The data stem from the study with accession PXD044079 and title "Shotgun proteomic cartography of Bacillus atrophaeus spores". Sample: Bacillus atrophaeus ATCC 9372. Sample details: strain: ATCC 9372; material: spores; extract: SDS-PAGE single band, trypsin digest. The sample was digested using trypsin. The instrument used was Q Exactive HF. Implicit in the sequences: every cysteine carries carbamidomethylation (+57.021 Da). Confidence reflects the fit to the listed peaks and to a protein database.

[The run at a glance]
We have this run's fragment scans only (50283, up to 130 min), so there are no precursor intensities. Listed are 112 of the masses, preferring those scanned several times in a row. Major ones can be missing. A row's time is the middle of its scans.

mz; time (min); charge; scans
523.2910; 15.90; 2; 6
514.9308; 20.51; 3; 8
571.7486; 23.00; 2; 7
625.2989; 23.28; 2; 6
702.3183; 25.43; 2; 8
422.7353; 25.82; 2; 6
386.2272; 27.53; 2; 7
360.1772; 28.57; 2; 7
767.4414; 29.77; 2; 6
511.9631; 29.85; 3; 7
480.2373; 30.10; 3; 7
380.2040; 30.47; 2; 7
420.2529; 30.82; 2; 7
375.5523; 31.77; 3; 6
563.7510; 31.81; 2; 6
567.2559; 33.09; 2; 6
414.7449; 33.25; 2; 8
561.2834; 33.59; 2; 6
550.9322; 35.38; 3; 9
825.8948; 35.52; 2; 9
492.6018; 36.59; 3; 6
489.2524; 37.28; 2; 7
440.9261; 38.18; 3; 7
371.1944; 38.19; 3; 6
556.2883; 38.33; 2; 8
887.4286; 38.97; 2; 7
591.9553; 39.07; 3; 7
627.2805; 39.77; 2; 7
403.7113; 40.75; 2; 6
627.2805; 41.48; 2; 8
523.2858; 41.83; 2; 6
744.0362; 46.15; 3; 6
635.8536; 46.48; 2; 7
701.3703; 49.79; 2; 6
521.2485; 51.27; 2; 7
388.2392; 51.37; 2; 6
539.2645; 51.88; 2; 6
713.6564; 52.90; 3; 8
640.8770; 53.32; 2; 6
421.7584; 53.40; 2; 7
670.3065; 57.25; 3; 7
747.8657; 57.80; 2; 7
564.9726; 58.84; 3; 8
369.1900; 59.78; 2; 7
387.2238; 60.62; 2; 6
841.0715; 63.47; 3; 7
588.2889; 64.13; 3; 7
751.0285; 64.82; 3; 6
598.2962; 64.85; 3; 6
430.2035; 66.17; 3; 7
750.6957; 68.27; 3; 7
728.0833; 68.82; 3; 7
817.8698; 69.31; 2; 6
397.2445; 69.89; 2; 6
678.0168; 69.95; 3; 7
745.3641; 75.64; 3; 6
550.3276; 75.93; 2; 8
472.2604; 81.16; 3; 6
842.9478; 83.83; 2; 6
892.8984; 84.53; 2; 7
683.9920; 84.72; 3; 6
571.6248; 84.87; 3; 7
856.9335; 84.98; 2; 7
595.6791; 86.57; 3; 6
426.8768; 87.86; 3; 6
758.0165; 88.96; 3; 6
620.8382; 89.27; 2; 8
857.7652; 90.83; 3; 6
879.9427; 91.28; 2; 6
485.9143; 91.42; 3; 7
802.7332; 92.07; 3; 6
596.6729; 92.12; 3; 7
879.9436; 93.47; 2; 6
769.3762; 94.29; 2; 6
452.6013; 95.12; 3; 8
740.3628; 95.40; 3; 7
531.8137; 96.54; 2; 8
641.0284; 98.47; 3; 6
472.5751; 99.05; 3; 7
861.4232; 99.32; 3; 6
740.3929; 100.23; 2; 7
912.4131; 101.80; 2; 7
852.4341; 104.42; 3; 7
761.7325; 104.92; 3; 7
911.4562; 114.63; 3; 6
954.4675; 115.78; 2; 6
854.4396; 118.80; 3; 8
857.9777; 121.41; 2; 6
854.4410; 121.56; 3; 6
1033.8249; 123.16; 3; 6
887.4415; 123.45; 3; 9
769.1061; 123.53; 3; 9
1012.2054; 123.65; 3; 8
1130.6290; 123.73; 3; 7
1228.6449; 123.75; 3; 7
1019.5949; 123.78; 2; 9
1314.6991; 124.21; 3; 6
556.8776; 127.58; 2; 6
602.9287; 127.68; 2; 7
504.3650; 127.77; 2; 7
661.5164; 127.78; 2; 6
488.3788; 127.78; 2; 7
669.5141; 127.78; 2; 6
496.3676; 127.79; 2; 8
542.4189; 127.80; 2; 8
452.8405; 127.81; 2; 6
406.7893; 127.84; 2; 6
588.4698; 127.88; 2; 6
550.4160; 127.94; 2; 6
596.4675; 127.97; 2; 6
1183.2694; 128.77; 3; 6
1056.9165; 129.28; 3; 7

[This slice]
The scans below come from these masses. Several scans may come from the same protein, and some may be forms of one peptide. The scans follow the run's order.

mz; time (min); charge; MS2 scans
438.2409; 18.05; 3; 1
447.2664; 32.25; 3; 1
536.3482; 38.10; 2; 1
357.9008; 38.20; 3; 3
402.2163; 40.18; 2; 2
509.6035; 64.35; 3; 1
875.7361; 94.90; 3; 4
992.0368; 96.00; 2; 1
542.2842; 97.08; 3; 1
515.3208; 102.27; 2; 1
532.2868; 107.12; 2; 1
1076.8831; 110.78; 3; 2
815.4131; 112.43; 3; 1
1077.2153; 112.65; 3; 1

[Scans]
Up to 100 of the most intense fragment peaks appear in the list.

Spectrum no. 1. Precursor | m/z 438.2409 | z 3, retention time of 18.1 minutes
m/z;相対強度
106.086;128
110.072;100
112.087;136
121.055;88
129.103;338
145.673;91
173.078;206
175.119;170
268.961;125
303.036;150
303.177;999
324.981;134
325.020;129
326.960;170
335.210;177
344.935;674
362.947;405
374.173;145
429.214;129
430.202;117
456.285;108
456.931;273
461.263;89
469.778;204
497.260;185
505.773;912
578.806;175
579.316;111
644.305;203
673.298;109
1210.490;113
Candidate: RSVIGRPEDQR, 99%
Source protein: Large ribosomal subunit protein uL30 (rpmD, A0ABM5M3N3)
Ions assigned: 175.119 -> y1+ | 303.177 -> y2+ | 644.305 -> y5+ | 429.214 -> y7++ | 578.806 -> y10++ | 335.210 -> b6++ | 505.773 -> b9++ | 497.260 -> b9-NH3++ | 112.087 -> immonium R-NH3

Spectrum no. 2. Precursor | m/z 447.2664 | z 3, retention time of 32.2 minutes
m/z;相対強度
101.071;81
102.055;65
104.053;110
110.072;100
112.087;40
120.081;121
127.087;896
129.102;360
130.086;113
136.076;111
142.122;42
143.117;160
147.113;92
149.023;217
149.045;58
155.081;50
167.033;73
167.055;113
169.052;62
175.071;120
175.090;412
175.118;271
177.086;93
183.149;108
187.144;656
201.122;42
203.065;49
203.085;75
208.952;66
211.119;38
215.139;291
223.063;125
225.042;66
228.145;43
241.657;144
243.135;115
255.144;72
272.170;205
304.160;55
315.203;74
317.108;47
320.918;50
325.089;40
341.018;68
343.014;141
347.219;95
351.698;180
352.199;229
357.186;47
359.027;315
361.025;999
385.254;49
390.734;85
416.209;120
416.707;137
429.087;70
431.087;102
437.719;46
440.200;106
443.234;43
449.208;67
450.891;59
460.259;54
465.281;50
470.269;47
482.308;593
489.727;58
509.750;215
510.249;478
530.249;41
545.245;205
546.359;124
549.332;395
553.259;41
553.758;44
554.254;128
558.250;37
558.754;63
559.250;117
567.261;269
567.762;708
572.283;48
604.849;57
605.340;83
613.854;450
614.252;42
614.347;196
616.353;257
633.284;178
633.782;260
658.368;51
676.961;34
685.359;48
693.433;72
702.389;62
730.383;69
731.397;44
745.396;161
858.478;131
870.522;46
Candidate: LEARPYKPLPR, 99%
Source protein: tRNA-dihydrouridine synthase (BATR1942_01630, A0ABM5LUA1)
Ions assigned: 175.118 -> y1+ | 272.170 -> y2+ | 385.254 -> y3+ | 482.308 -> y4+ | 241.657 -> y4++ | 870.522 -> y7+ | 549.332 -> y9++ | 613.854 -> y10++ | 243.135 -> b2+ | 470.269 -> b4+ | 730.383 -> b6+ | 858.478 -> b7+ | 255.144 -> y2-NH3+ | 465.281 -> y4-NH3+ | 604.849 -> y10-H2O++ | 605.340 -> y10-NH3++ | 357.186 -> b6-NH3++ | 215.139 -> a2+ | 702.389 -> a6+ | 102.055 -> immonium E | 112.087 -> immonium R-NH3 | 136.076 -> immonium Y

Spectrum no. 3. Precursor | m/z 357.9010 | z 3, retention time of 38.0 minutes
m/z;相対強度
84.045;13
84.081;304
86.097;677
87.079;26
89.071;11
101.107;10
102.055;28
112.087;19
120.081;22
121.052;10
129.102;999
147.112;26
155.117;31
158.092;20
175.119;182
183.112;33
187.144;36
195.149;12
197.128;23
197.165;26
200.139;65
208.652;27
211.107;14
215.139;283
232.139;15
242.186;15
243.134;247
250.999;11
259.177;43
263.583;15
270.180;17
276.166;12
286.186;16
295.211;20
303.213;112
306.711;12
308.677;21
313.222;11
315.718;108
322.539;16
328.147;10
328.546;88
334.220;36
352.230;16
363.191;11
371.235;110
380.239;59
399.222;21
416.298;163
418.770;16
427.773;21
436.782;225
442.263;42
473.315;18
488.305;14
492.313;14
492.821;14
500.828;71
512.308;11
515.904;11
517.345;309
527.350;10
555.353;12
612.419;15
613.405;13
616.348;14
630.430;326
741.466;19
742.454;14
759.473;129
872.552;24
Candidate: AKLEITLKR, 99%
Source protein: Large ribosomal subunit protein uL30 (rpmD, A0ABM5M3N3)
Ions assigned: 175.119 -> y1+ | 303.213 -> y2+ | 416.298 -> y3+ | 208.652 -> y3++ | 517.345 -> y4+ | 259.177 -> y4++ | 630.430 -> y5+ | 315.718 -> y5++ | 759.473 -> y6+ | 380.239 -> y6++ | 872.552 -> y7+ | 436.782 -> y7++ | 500.828 -> y8++ | 334.220 -> y8+++ | 200.139 -> b2+ | 313.222 -> b3+ | 442.263 -> b4+ | 555.353 -> b5+ | 158.092 -> y1-NH3+ | 286.186 -> y2-NH3+ | 612.419 -> y5-H2O+ | 613.405 -> y5-NH3+ | 306.711 -> y5-H2O++ | 741.466 -> y6-H2O+ | 742.454 -> y6-NH3+ | 371.235 -> y6-H2O++ | 427.773 -> y7-H2O++ | 492.313 -> y8-NH3++ | 183.112 -> b2-NH3+ | 295.211 -> b3-H2O+ | 527.350 -> a5+ | 352.230 -> p-NH3+++ | 187.144 -> int. IT-CO | 197.128 -> int. IT-H2O | 215.139 -> int. IT | 242.186 -> int. KL | 243.134 -> int. LE | 84.045 -> immonium E-H2O | 84.081 -> immonium K-NH3 | 86.097 -> immonium L/I | 101.107 -> immonium K | 102.055 -> immonium E | 112.087 -> immonium R-NH3

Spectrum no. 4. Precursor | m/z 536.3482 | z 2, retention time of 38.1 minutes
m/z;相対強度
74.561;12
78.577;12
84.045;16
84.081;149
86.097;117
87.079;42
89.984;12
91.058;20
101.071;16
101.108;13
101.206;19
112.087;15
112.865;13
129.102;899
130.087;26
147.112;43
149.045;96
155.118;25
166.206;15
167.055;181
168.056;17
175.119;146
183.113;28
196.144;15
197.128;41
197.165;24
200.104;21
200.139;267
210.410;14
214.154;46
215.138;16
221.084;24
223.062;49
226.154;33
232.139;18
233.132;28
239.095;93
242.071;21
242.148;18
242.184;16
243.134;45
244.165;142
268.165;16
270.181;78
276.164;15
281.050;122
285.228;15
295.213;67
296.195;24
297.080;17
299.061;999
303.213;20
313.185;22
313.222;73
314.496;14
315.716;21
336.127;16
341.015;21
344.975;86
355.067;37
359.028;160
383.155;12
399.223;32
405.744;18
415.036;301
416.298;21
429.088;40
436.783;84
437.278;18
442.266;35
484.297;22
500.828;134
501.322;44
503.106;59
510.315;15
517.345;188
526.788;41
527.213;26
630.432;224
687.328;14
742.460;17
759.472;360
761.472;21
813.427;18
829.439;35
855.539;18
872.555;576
The same neutral mass as scan 3, at another charge and at about the same time. Recurring here: that scan's y3+, y4+, y5+, y5++, y6+, y7+, y7++ and y8++.
Candidate: AKLEITLKR, 99%
Source protein: Large ribosomal subunit protein uL30 (rpmD, A0ABM5M3N3)
Ions assigned: 175.119 -> y1+ | 303.213 -> y2+ | 416.298 -> y3+ | 517.345 -> y4+ | 630.432 -> y5+ | 315.716 -> y5++ | 759.472 -> y6+ | 872.555 -> y7+ | 436.783 -> y7++ | 500.828 -> y8++ | 200.139 -> b2+ | 313.222 -> b3+ | 442.266 -> b4+ | 183.113 -> b2-NH3+ | 295.213 -> b3-H2O+ | 296.195 -> b3-NH3+ | 285.228 -> a3+ | 84.045 -> immonium E-H2O | 84.081 -> immonium K-NH3 | 86.097 -> immonium L/I | 101.108 -> immonium K | 112.087 -> immonium R-NH3

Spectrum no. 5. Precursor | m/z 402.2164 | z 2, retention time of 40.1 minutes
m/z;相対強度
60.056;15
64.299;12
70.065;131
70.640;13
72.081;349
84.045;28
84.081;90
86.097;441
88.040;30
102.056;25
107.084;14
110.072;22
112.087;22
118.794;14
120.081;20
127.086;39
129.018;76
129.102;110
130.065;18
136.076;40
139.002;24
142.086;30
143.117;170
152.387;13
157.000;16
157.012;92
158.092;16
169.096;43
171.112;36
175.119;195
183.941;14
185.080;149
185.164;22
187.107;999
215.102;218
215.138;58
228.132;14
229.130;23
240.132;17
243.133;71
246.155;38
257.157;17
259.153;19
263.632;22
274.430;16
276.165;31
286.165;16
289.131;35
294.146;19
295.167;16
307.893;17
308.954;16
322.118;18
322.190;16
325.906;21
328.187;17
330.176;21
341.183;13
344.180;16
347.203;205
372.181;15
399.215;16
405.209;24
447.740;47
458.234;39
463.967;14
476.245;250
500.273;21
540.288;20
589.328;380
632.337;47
Candidate: DVLETAR, 99%
Source protein: Pyruvate dehydrogenase (E1 subunit beta) (BATR1942_05065, A0ABN3ZBK5)
Ions assigned: 175.119 -> y1+ | 246.155 -> y2+ | 347.203 -> y3+ | 476.245 -> y4+ | 589.328 -> y5+ | 295.167 -> y5++ | 215.102 -> b2+ | 328.187 -> b3+ | 158.092 -> y1-NH3+ | 229.130 -> y2-NH3+ | 330.176 -> y3-NH3+ | 458.234 -> y4-H2O+ | 286.165 -> y5-H2O++ | 88.040 -> a1+ | 187.107 -> a2+ | 215.138 -> int. LE-CO | 243.133 -> int. LE | 344.180 -> int. LET | 72.081 -> immonium V | 84.045 -> immonium E-H2O | 86.097 -> immonium L/I | 102.056 -> immonium E | 112.087 -> immonium R-NH3

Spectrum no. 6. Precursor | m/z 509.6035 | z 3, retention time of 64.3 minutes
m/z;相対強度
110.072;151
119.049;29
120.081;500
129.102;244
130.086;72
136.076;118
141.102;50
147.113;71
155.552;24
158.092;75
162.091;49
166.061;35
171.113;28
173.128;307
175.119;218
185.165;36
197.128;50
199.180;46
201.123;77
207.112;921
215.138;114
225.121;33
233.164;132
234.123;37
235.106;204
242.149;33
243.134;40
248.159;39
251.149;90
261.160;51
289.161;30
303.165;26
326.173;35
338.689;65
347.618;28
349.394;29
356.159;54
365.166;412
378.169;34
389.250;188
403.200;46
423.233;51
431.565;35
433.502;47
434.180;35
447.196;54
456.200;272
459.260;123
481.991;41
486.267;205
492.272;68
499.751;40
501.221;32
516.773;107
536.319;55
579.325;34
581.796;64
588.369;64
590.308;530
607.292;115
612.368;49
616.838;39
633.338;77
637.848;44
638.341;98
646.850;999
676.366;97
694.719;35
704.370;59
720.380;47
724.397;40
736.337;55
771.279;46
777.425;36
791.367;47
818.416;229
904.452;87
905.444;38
Candidate: SFLFDREKDTLR, 99%
Source protein: UPF0354 protein BATR1942_12720 (BATR1942_12720, A0ABN3ZEP5)
Ions assigned: 175.119 -> y1+ | 389.250 -> y3+ | 459.260 -> y7++ | 516.773 -> y8++ | 590.308 -> y9++ | 646.850 -> y10++ | 720.380 -> y11++ | 235.106 -> b2+ | 158.092 -> y1-NH3+ | 486.267 -> y4-H2O+ | 581.796 -> y9-NH3++ | 637.848 -> y10-H2O++ | 638.341 -> y10-NH3++ | 207.112 -> a2+ | 197.128 -> int. TL-H2O | 215.138 -> int. TL | 233.164 -> int. FL-CO | 261.160 -> int. FL | 120.081 -> immonium F

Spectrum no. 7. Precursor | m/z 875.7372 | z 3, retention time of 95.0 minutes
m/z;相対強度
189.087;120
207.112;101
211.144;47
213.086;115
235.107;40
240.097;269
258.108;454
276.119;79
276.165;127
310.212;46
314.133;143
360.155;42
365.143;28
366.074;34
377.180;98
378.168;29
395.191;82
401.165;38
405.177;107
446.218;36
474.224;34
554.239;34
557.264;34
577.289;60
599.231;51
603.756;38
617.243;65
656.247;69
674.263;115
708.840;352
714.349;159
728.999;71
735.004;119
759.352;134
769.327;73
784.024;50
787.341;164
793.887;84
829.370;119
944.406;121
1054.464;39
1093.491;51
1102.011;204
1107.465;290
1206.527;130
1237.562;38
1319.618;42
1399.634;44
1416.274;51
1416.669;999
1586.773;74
Candidate: STSFPDTSSEGIPLVYDDHTAETR, 99%
Source protein: UPF0354 protein BATR1942_12720 (BATR1942_12720, A0ABN3ZEP5)
Ions assigned: 276.165 -> y2+ | 577.289 -> y5+ | 714.349 -> y6+ | 829.370 -> y7+ | 944.406 -> y8+ | 1107.465 -> y9+ | 554.239 -> y9++ | 1206.527 -> y10+ | 1319.618 -> y11+ | 1416.669 -> y12+ | 708.840 -> y12++ | 1586.773 -> y14+ | 793.887 -> y14++ | 1102.011 -> y20++ | 784.024 -> y21+++ | 189.087 -> b2+ | 276.119 -> b3+ | 1399.634 -> y12-NH3+ | 1093.491 -> y20-NH3++ | 258.108 -> b3-H2O+ | 405.177 -> b4-H2O+ | 207.112 -> int. SF-CO | 211.144 -> int. IP | 213.086 -> int. PD | 235.107 -> int. SF | 310.212 -> int. PLV | 314.133 -> int. PDT | 360.155 -> int. FPD | 401.165 -> int. PDTS | 617.243 -> int. PDTSSE

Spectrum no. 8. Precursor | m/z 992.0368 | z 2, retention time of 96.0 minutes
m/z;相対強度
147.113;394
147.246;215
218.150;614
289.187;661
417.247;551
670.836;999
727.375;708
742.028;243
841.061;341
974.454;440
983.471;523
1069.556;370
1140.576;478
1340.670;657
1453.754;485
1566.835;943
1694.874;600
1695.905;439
Candidate: GSGLICRPEVAAELIQAAK, 90%
Source protein: tRNA-dihydrouridine synthase (BATR1942_01630, A0ABM5LUA1)
Ions assigned: 147.113 -> y1+ | 218.150 -> y2+ | 289.187 -> y3+ | 417.247 -> y4+ | 1069.556 -> b10+ | 1140.576 -> b11+ | 1340.670 -> b13+ | 670.836 -> b13++ | 1453.754 -> b14+ | 727.375 -> b14++ | 1566.835 -> b15+ | 1694.874 -> b16+

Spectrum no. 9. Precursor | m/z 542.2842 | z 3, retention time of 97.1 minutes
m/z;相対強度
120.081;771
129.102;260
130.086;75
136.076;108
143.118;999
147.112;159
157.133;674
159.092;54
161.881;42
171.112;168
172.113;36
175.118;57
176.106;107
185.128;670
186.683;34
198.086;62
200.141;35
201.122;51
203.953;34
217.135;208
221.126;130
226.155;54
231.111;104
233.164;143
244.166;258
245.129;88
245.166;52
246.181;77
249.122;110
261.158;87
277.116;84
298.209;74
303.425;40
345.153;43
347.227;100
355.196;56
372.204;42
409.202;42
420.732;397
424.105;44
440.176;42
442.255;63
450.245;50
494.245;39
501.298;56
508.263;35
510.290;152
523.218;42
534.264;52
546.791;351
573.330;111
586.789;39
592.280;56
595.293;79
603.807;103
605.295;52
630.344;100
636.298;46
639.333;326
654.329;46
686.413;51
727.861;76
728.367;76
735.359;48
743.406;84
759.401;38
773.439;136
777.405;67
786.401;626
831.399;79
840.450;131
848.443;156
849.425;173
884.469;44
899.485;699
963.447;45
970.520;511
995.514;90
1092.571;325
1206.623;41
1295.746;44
Candidate: GIFTNPFAFEKEPK, 99%
Source protein: tRNA-dihydrouridine synthase (BATR1942_01630, A0ABM5LUA1)
Ions assigned: 147.112 -> y1+ | 244.166 -> y2+ | 501.298 -> y4+ | 630.344 -> y5+ | 1092.571 -> y9+ | 546.791 -> y9++ | 1206.623 -> y10+ | 603.807 -> y10++ | 654.329 -> y11++ | 727.861 -> y12++ | 171.112 -> b2+ | 777.405 -> b7+ | 848.443 -> b8+ | 995.514 -> b9+ | 129.102 -> y1-H2O+ | 130.086 -> y1-NH3+ | 226.155 -> y2-H2O+ | 355.196 -> y3-H2O+ | 759.401 -> y6-H2O+ | 595.293 -> y10-NH3++ | 831.399 -> b8-NH3+ | 143.118 -> a2+ | 120.081 -> immonium F | 172.113 -> b2+ iso1 | 728.367 -> y12++ iso1

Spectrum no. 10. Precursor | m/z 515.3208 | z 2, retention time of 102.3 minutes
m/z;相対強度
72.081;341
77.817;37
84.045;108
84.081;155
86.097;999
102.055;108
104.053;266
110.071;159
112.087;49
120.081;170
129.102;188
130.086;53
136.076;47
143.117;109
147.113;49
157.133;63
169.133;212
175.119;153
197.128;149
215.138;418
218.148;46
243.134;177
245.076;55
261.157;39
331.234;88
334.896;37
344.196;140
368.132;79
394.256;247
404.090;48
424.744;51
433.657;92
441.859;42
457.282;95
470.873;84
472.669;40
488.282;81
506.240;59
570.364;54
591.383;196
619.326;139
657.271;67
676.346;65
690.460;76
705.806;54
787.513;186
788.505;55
Candidate: LEPVFILAK, 99%
Source protein: UPF0354 protein BATR1942_12720 (BATR1942_12720, A0ABN3ZEP5)
Ions assigned: 147.113 -> y1+ | 218.148 -> y2+ | 331.234 -> y3+ | 591.383 -> y5+ | 690.460 -> y6+ | 787.513 -> y7+ | 394.256 -> y7++ | 243.134 -> b2+ | 129.102 -> y1-H2O+ | 130.086 -> y1-NH3+ | 215.138 -> a2+ | 169.133 -> int. PV-CO | 197.128 -> int. PV | 261.157 -> int. FI | 344.196 -> int. PVF | 457.282 -> int. PVFI | 570.364 -> int. PVFIL | 72.081 -> immonium V | 84.045 -> immonium E-H2O | 84.081 -> immonium K-NH3 | 86.097 -> immonium L/I | 102.055 -> immonium E | 120.081 -> immonium F

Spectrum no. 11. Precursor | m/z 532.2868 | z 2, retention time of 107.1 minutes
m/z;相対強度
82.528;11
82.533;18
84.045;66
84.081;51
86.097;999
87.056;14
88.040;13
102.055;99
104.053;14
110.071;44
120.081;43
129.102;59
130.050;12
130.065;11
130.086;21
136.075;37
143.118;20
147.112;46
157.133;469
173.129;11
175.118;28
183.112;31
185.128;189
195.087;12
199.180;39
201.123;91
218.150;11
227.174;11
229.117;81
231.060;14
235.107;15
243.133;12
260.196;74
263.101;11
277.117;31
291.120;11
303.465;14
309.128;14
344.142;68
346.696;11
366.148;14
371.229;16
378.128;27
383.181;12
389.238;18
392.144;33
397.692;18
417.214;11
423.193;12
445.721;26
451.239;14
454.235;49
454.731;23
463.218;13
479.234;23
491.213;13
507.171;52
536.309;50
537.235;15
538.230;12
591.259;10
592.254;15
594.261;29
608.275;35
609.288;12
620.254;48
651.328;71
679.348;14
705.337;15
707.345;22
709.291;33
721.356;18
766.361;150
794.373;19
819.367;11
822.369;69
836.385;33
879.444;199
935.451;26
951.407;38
Candidate: ALLDDFEIK, 99%
Source protein: tRNA-dihydrouridine synthase (BATR1942_01630, A0ABM5LUA1)
Ions assigned: 147.112 -> y1+ | 260.196 -> y2+ | 389.238 -> y3+ | 536.309 -> y4+ | 651.328 -> y5+ | 766.361 -> y6+ | 879.444 -> y7+ | 185.128 -> b2+ | 129.102 -> y1-H2O+ | 130.086 -> y1-NH3+ | 371.229 -> y3-H2O+ | 157.133 -> a2+ | 199.180 -> int. LL-CO | 201.123 -> int. LD-CO | 227.174 -> int. LL | 229.117 -> int. LD | 231.060 -> int. DD | 235.107 -> int. DF-CO | 243.133 -> int. EI | 263.101 -> int. DF | 277.117 -> int. FE | 344.142 -> int. LDD | 378.128 -> int. DDF | 392.144 -> int. DFE | 491.213 -> int. LDDF | 507.171 -> int. DDFE | 84.045 -> immonium E-H2O | 84.081 -> immonium K-NH3 | 86.097 -> immonium L/I | 88.040 -> immonium D | 102.055 -> immonium E | 120.081 -> immonium F

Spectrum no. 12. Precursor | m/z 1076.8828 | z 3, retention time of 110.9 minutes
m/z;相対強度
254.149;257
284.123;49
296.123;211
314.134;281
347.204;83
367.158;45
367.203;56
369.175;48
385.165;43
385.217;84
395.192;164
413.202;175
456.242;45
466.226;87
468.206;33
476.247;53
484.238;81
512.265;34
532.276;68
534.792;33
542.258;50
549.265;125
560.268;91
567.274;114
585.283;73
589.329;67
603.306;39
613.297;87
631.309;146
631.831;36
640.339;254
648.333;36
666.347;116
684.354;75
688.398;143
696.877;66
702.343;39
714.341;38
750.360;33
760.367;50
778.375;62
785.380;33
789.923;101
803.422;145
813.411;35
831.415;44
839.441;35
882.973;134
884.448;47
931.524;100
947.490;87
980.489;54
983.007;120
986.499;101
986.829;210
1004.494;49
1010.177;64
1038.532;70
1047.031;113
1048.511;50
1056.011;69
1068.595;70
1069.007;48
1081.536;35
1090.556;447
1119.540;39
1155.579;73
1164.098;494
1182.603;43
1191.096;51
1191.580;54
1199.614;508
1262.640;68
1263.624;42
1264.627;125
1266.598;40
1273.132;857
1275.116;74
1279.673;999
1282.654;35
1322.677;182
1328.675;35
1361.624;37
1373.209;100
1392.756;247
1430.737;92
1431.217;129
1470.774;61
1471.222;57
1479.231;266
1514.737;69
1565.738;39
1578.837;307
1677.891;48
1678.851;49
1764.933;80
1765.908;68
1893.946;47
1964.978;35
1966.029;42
Against scan 5, this peptide measures about 2425.21 Da heavier. Shared peaks include scan 5's y3+, y4+ and y5+.
Candidate: VTAPDTVFAFSQAESVWLPNHKDVLETAR, 99%
Source protein: Pyruvate dehydrogenase (E1 subunit beta) (BATR1942_05065, A0ABN3ZBK5)
Ions assigned: 347.204 -> y3+ | 476.247 -> y4+ | 589.329 -> y5+ | 688.398 -> y6+ | 803.422 -> y7+ | 931.524 -> y8+ | 1068.595 -> y9+ | 534.792 -> y9++ | 1182.603 -> y10+ | 1279.673 -> y11+ | 640.339 -> y11++ | 1392.756 -> y12+ | 696.877 -> y12++ | 1578.837 -> y13+ | 789.923 -> y13++ | 1677.891 -> y14+ | 839.441 -> y14++ | 1764.933 -> y15+ | 882.973 -> y15++ | 1893.946 -> y16+ | 947.490 -> y16++ | 983.007 -> y17++ | 1047.031 -> y18++ | 1090.556 -> y19++ | 1164.098 -> y20++ | 1199.614 -> y21++ | 1273.132 -> y22++ | 1322.677 -> y23++ | 1373.209 -> y24++ | 1430.737 -> y25++ | 1479.231 -> y26++ | 986.499 -> y26+++ | 1514.737 -> y27++ | 1010.177 -> y27+++ | 484.238 -> b5+ | 585.283 -> b6+ | 684.354 -> b7+ | 831.415 -> b8+ | 1264.627 -> b12+ | 1262.640 -> y11-NH3+ | 631.831 -> y11-NH3++ | 1038.532 -> y18-NH3++ | 1081.536 -> y19-H2O++ | 1155.579 -> y20-NH3++ | 1191.096 -> y21-NH3++ | 254.149 -> b3-H2O+ | 466.226 -> b5-H2O+ | 567.274 -> b6-H2O+ | 666.347 -> b7-H2O+ | 813.411 -> b8-H2O+ | 884.448 -> b9-H2O+ | 456.242 -> a5+ | 284.123 -> int. APD | 296.123 -> int. PDT-H2O | 314.134 -> int. PDT | 413.202 -> int. PDTV | 560.268 -> int. PDTVF | 631.309 -> int. PDTVFA | 986.829 -> y26+++ iso1

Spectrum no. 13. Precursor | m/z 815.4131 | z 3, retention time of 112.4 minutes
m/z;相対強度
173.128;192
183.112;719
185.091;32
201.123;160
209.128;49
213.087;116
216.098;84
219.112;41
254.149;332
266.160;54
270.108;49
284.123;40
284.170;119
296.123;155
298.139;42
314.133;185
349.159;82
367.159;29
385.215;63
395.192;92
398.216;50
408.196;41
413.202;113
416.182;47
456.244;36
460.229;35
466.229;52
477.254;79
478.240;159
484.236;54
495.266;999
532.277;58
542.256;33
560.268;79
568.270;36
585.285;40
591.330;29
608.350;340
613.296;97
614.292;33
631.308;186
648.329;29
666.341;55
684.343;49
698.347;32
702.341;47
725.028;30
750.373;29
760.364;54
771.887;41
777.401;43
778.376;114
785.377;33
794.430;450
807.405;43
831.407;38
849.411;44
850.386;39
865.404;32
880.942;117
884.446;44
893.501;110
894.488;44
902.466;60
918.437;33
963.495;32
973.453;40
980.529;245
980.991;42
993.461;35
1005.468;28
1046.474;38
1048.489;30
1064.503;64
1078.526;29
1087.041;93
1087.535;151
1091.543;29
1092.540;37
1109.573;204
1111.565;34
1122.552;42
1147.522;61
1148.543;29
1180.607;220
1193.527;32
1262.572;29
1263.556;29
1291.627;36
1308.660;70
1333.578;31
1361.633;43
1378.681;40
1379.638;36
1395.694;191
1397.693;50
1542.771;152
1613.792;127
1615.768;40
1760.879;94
Relative to scan 12, the neutral mass is about 784.41 Da lighter. Shared peaks include scan 12's b5+, b6+ and b7+. Moved by the same mass: that scan's y11+ to 495.266 (y4+ here), y12+ to 608.350 (y5+ here), y13+ to 794.430 (y6+ here), y14+ to 893.501 (y7+ here), y15+ to 980.529 (y8+ here).
Candidate: VTAPDTVFAFSQAESVWLPNHK, 99%
Source protein: Pyruvate dehydrogenase (E1 subunit beta) (BATR1942_05065, A0ABN3ZBK5)
Ions assigned: 284.170 -> y2+ | 398.216 -> y3+ | 495.266 -> y4+ | 608.350 -> y5+ | 794.430 -> y6+ | 893.501 -> y7+ | 980.529 -> y8+ | 1109.573 -> y9+ | 1180.607 -> y10+ | 1308.660 -> y11+ | 1395.694 -> y12+ | 698.347 -> y12++ | 1542.771 -> y13+ | 771.887 -> y13++ | 1613.792 -> y14+ | 807.405 -> y14++ | 1760.879 -> y15+ | 880.942 -> y15++ | 980.991 -> y17++ | 1087.041 -> y19++ | 725.028 -> y19+++ | 1122.552 -> y20++ | 201.123 -> b2+ | 484.236 -> b5+ | 585.285 -> b6+ | 684.343 -> b7+ | 902.466 -> b9+ | 266.160 -> y2-H2O+ | 477.254 -> y4-H2O+ | 478.240 -> y4-NH3+ | 591.330 -> y5-NH3+ | 777.401 -> y6-NH3+ | 963.495 -> y8-NH3+ | 1091.543 -> y9-H2O+ | 1092.540 -> y9-NH3+ | 1291.627 -> y11-NH3+ | 1378.681 -> y12-NH3+ | 1078.526 -> y19-NH3++ | 183.112 -> b2-H2O+ | 254.149 -> b3-H2O+ | 466.229 -> b5-H2O+ | 666.341 -> b7-H2O+ | 884.446 -> b9-H2O+ | 173.128 -> a2+ | 456.244 -> a5+ | 185.091 -> int. PD-CO | 213.087 -> int. PD | 216.098 -> int. SQ | 219.112 -> int. FA | 284.123 -> int. APD | 296.123 -> int. PDT-H2O | 314.133 -> int. PDT | 349.159 -> int. PNH | 413.202 -> int. PDTV | 560.268 -> int. PDTVF | 631.308 -> int. PDTVFA | 1087.535 -> y19++ iso1

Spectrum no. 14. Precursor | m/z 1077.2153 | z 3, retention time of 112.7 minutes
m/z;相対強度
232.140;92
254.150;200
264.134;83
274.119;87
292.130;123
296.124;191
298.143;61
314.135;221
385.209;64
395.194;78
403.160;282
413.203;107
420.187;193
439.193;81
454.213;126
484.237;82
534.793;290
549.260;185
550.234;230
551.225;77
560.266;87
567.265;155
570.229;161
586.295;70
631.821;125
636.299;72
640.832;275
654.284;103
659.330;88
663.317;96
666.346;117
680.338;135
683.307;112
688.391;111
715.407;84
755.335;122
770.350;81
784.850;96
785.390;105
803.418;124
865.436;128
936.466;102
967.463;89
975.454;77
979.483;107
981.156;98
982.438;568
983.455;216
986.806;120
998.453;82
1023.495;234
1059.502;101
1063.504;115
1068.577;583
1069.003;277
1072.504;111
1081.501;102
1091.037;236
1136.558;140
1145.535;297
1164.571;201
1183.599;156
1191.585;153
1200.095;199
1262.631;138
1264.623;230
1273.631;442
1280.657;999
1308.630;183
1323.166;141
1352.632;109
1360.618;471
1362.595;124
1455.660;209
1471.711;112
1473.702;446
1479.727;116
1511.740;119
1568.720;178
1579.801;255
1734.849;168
Relative to scan 12, the neutral mass is about 1.00 Da heavier. The peaks in common include that scan's b5+, b12+, y6+, y7+, y9+ and y9++. Moved by the same mass, divided by the ion's charge: that scan's y10+ to 1183.599, y11+ to 1280.657, y11++ to 640.832, y13+ to 1579.801, y19++ to 1091.037.
Candidate: VTAPDTVFAFSQAESVWLPN[Deamidated]HKDVLETAR, 99%
Source protein: Pyruvate dehydrogenase (E1 subunit beta) (BATR1942_05065, A0ABN3ZBK5)
Ions assigned: 688.391 -> y6+ | 803.418 -> y7+ | 1068.577 -> y9+ | 534.793 -> y9++ | 1183.599 -> y10+ | 1280.657 -> y11+ | 640.832 -> y11++ | 1579.801 -> y13+ | 1091.037 -> y19++ | 1164.571 -> y20++ | 1200.095 -> y21++ | 1273.631 -> y22++ | 1323.166 -> y23++ | 1479.727 -> y26++ | 484.237 -> b5+ | 1136.558 -> b11+ | 1264.623 -> b12+ | 1262.631 -> y11-H2O+ | 631.821 -> y11-H2O++ | 1191.585 -> y21-NH3++ | 254.150 -> b3-H2O+ | 567.265 -> b6-H2O+ | 666.346 -> b7-H2O+ | 296.124 -> int. PDT-H2O | 314.135 -> int. PDT | 413.203 -> int. PDTV | 560.266 -> int. PDTVF

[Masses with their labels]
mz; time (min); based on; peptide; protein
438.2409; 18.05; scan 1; RSVIGRPEDQR; rpmD
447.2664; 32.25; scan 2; LEARPYKPLPR; tRNA-dihydrouridine synthase (A0ABM5LUA1)
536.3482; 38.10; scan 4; AKLEITLKR; rpmD
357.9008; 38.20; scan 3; AKLEITLKR; rpmD
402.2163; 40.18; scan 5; DVLETAR; Pyruvate dehydrogenase (E1 subunit beta) (A0ABN3ZBK5)
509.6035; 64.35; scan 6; SFLFDREKDTLR; UPF0354 protein BATR1942_12720 (A0ABN3ZEP5)
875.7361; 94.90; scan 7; STSFPDTSSEGIPLVYDDHTAETR; UPF0354 protein BATR1942_12720 (A0ABN3ZEP5)
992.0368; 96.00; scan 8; GSGLICRPEVAAELIQAAK; tRNA-dihydrouridine synthase (A0ABM5LUA1)
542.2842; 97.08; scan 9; GIFTNPFAFEKEPK; tRNA-dihydrouridine synthase (A0ABM5LUA1)
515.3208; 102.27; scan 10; LEPVFILAK; UPF0354 protein BATR1942_12720 (A0ABN3ZEP5)
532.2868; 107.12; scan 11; ALLDDFEIK; tRNA-dihydrouridine synthase (A0ABM5LUA1)
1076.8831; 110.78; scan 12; VTAPDTVFAFSQAESVWLPNHKDVLETAR; Pyruvate dehydrogenase (E1 subunit beta) (A0ABN3ZBK5)
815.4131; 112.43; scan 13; VTAPDTVFAFSQAESVWLPNHK; Pyruvate dehydrogenase (E1 subunit beta) (A0ABN3ZBK5)
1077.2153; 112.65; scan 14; VTAPDTVFAFSQAESVWLPN[Deamidated]HKDVLETAR; Pyruvate dehydrogenase (E1 subunit beta) (A0ABN3ZBK5)

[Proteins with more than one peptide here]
- Scans 1, 3 and 4: 2 peptides of Large ribosomal subunit protein uL30 (rpmD, A0ABM5M3N3). These scans cover residues 2-20 of its 59 residues.
- Scans 2, 8, 9 and 11: 4 peptides of tRNA-dihydrouridine synthase (BATR1942_01630, A0ABM5LUA1). These scans cover residues 116-134, 234-247, 271-281 and 311-319 of its 327 residues.
- Scans 5, 12, 13 and 14: 3 peptides of Pyruvate dehydrogenase (E1 subunit beta) (BATR1942_05065, A0ABN3ZBK5). These scans cover residues 292-320 of its 325 residues.
- Scans 6, 7 and 10: 3 peptides of UPF0354 protein BATR1942_12720 (BATR1942_12720, A0ABN3ZEP5). These scans cover residues 22-33, 96-119 and 255-263 of its 269 residues.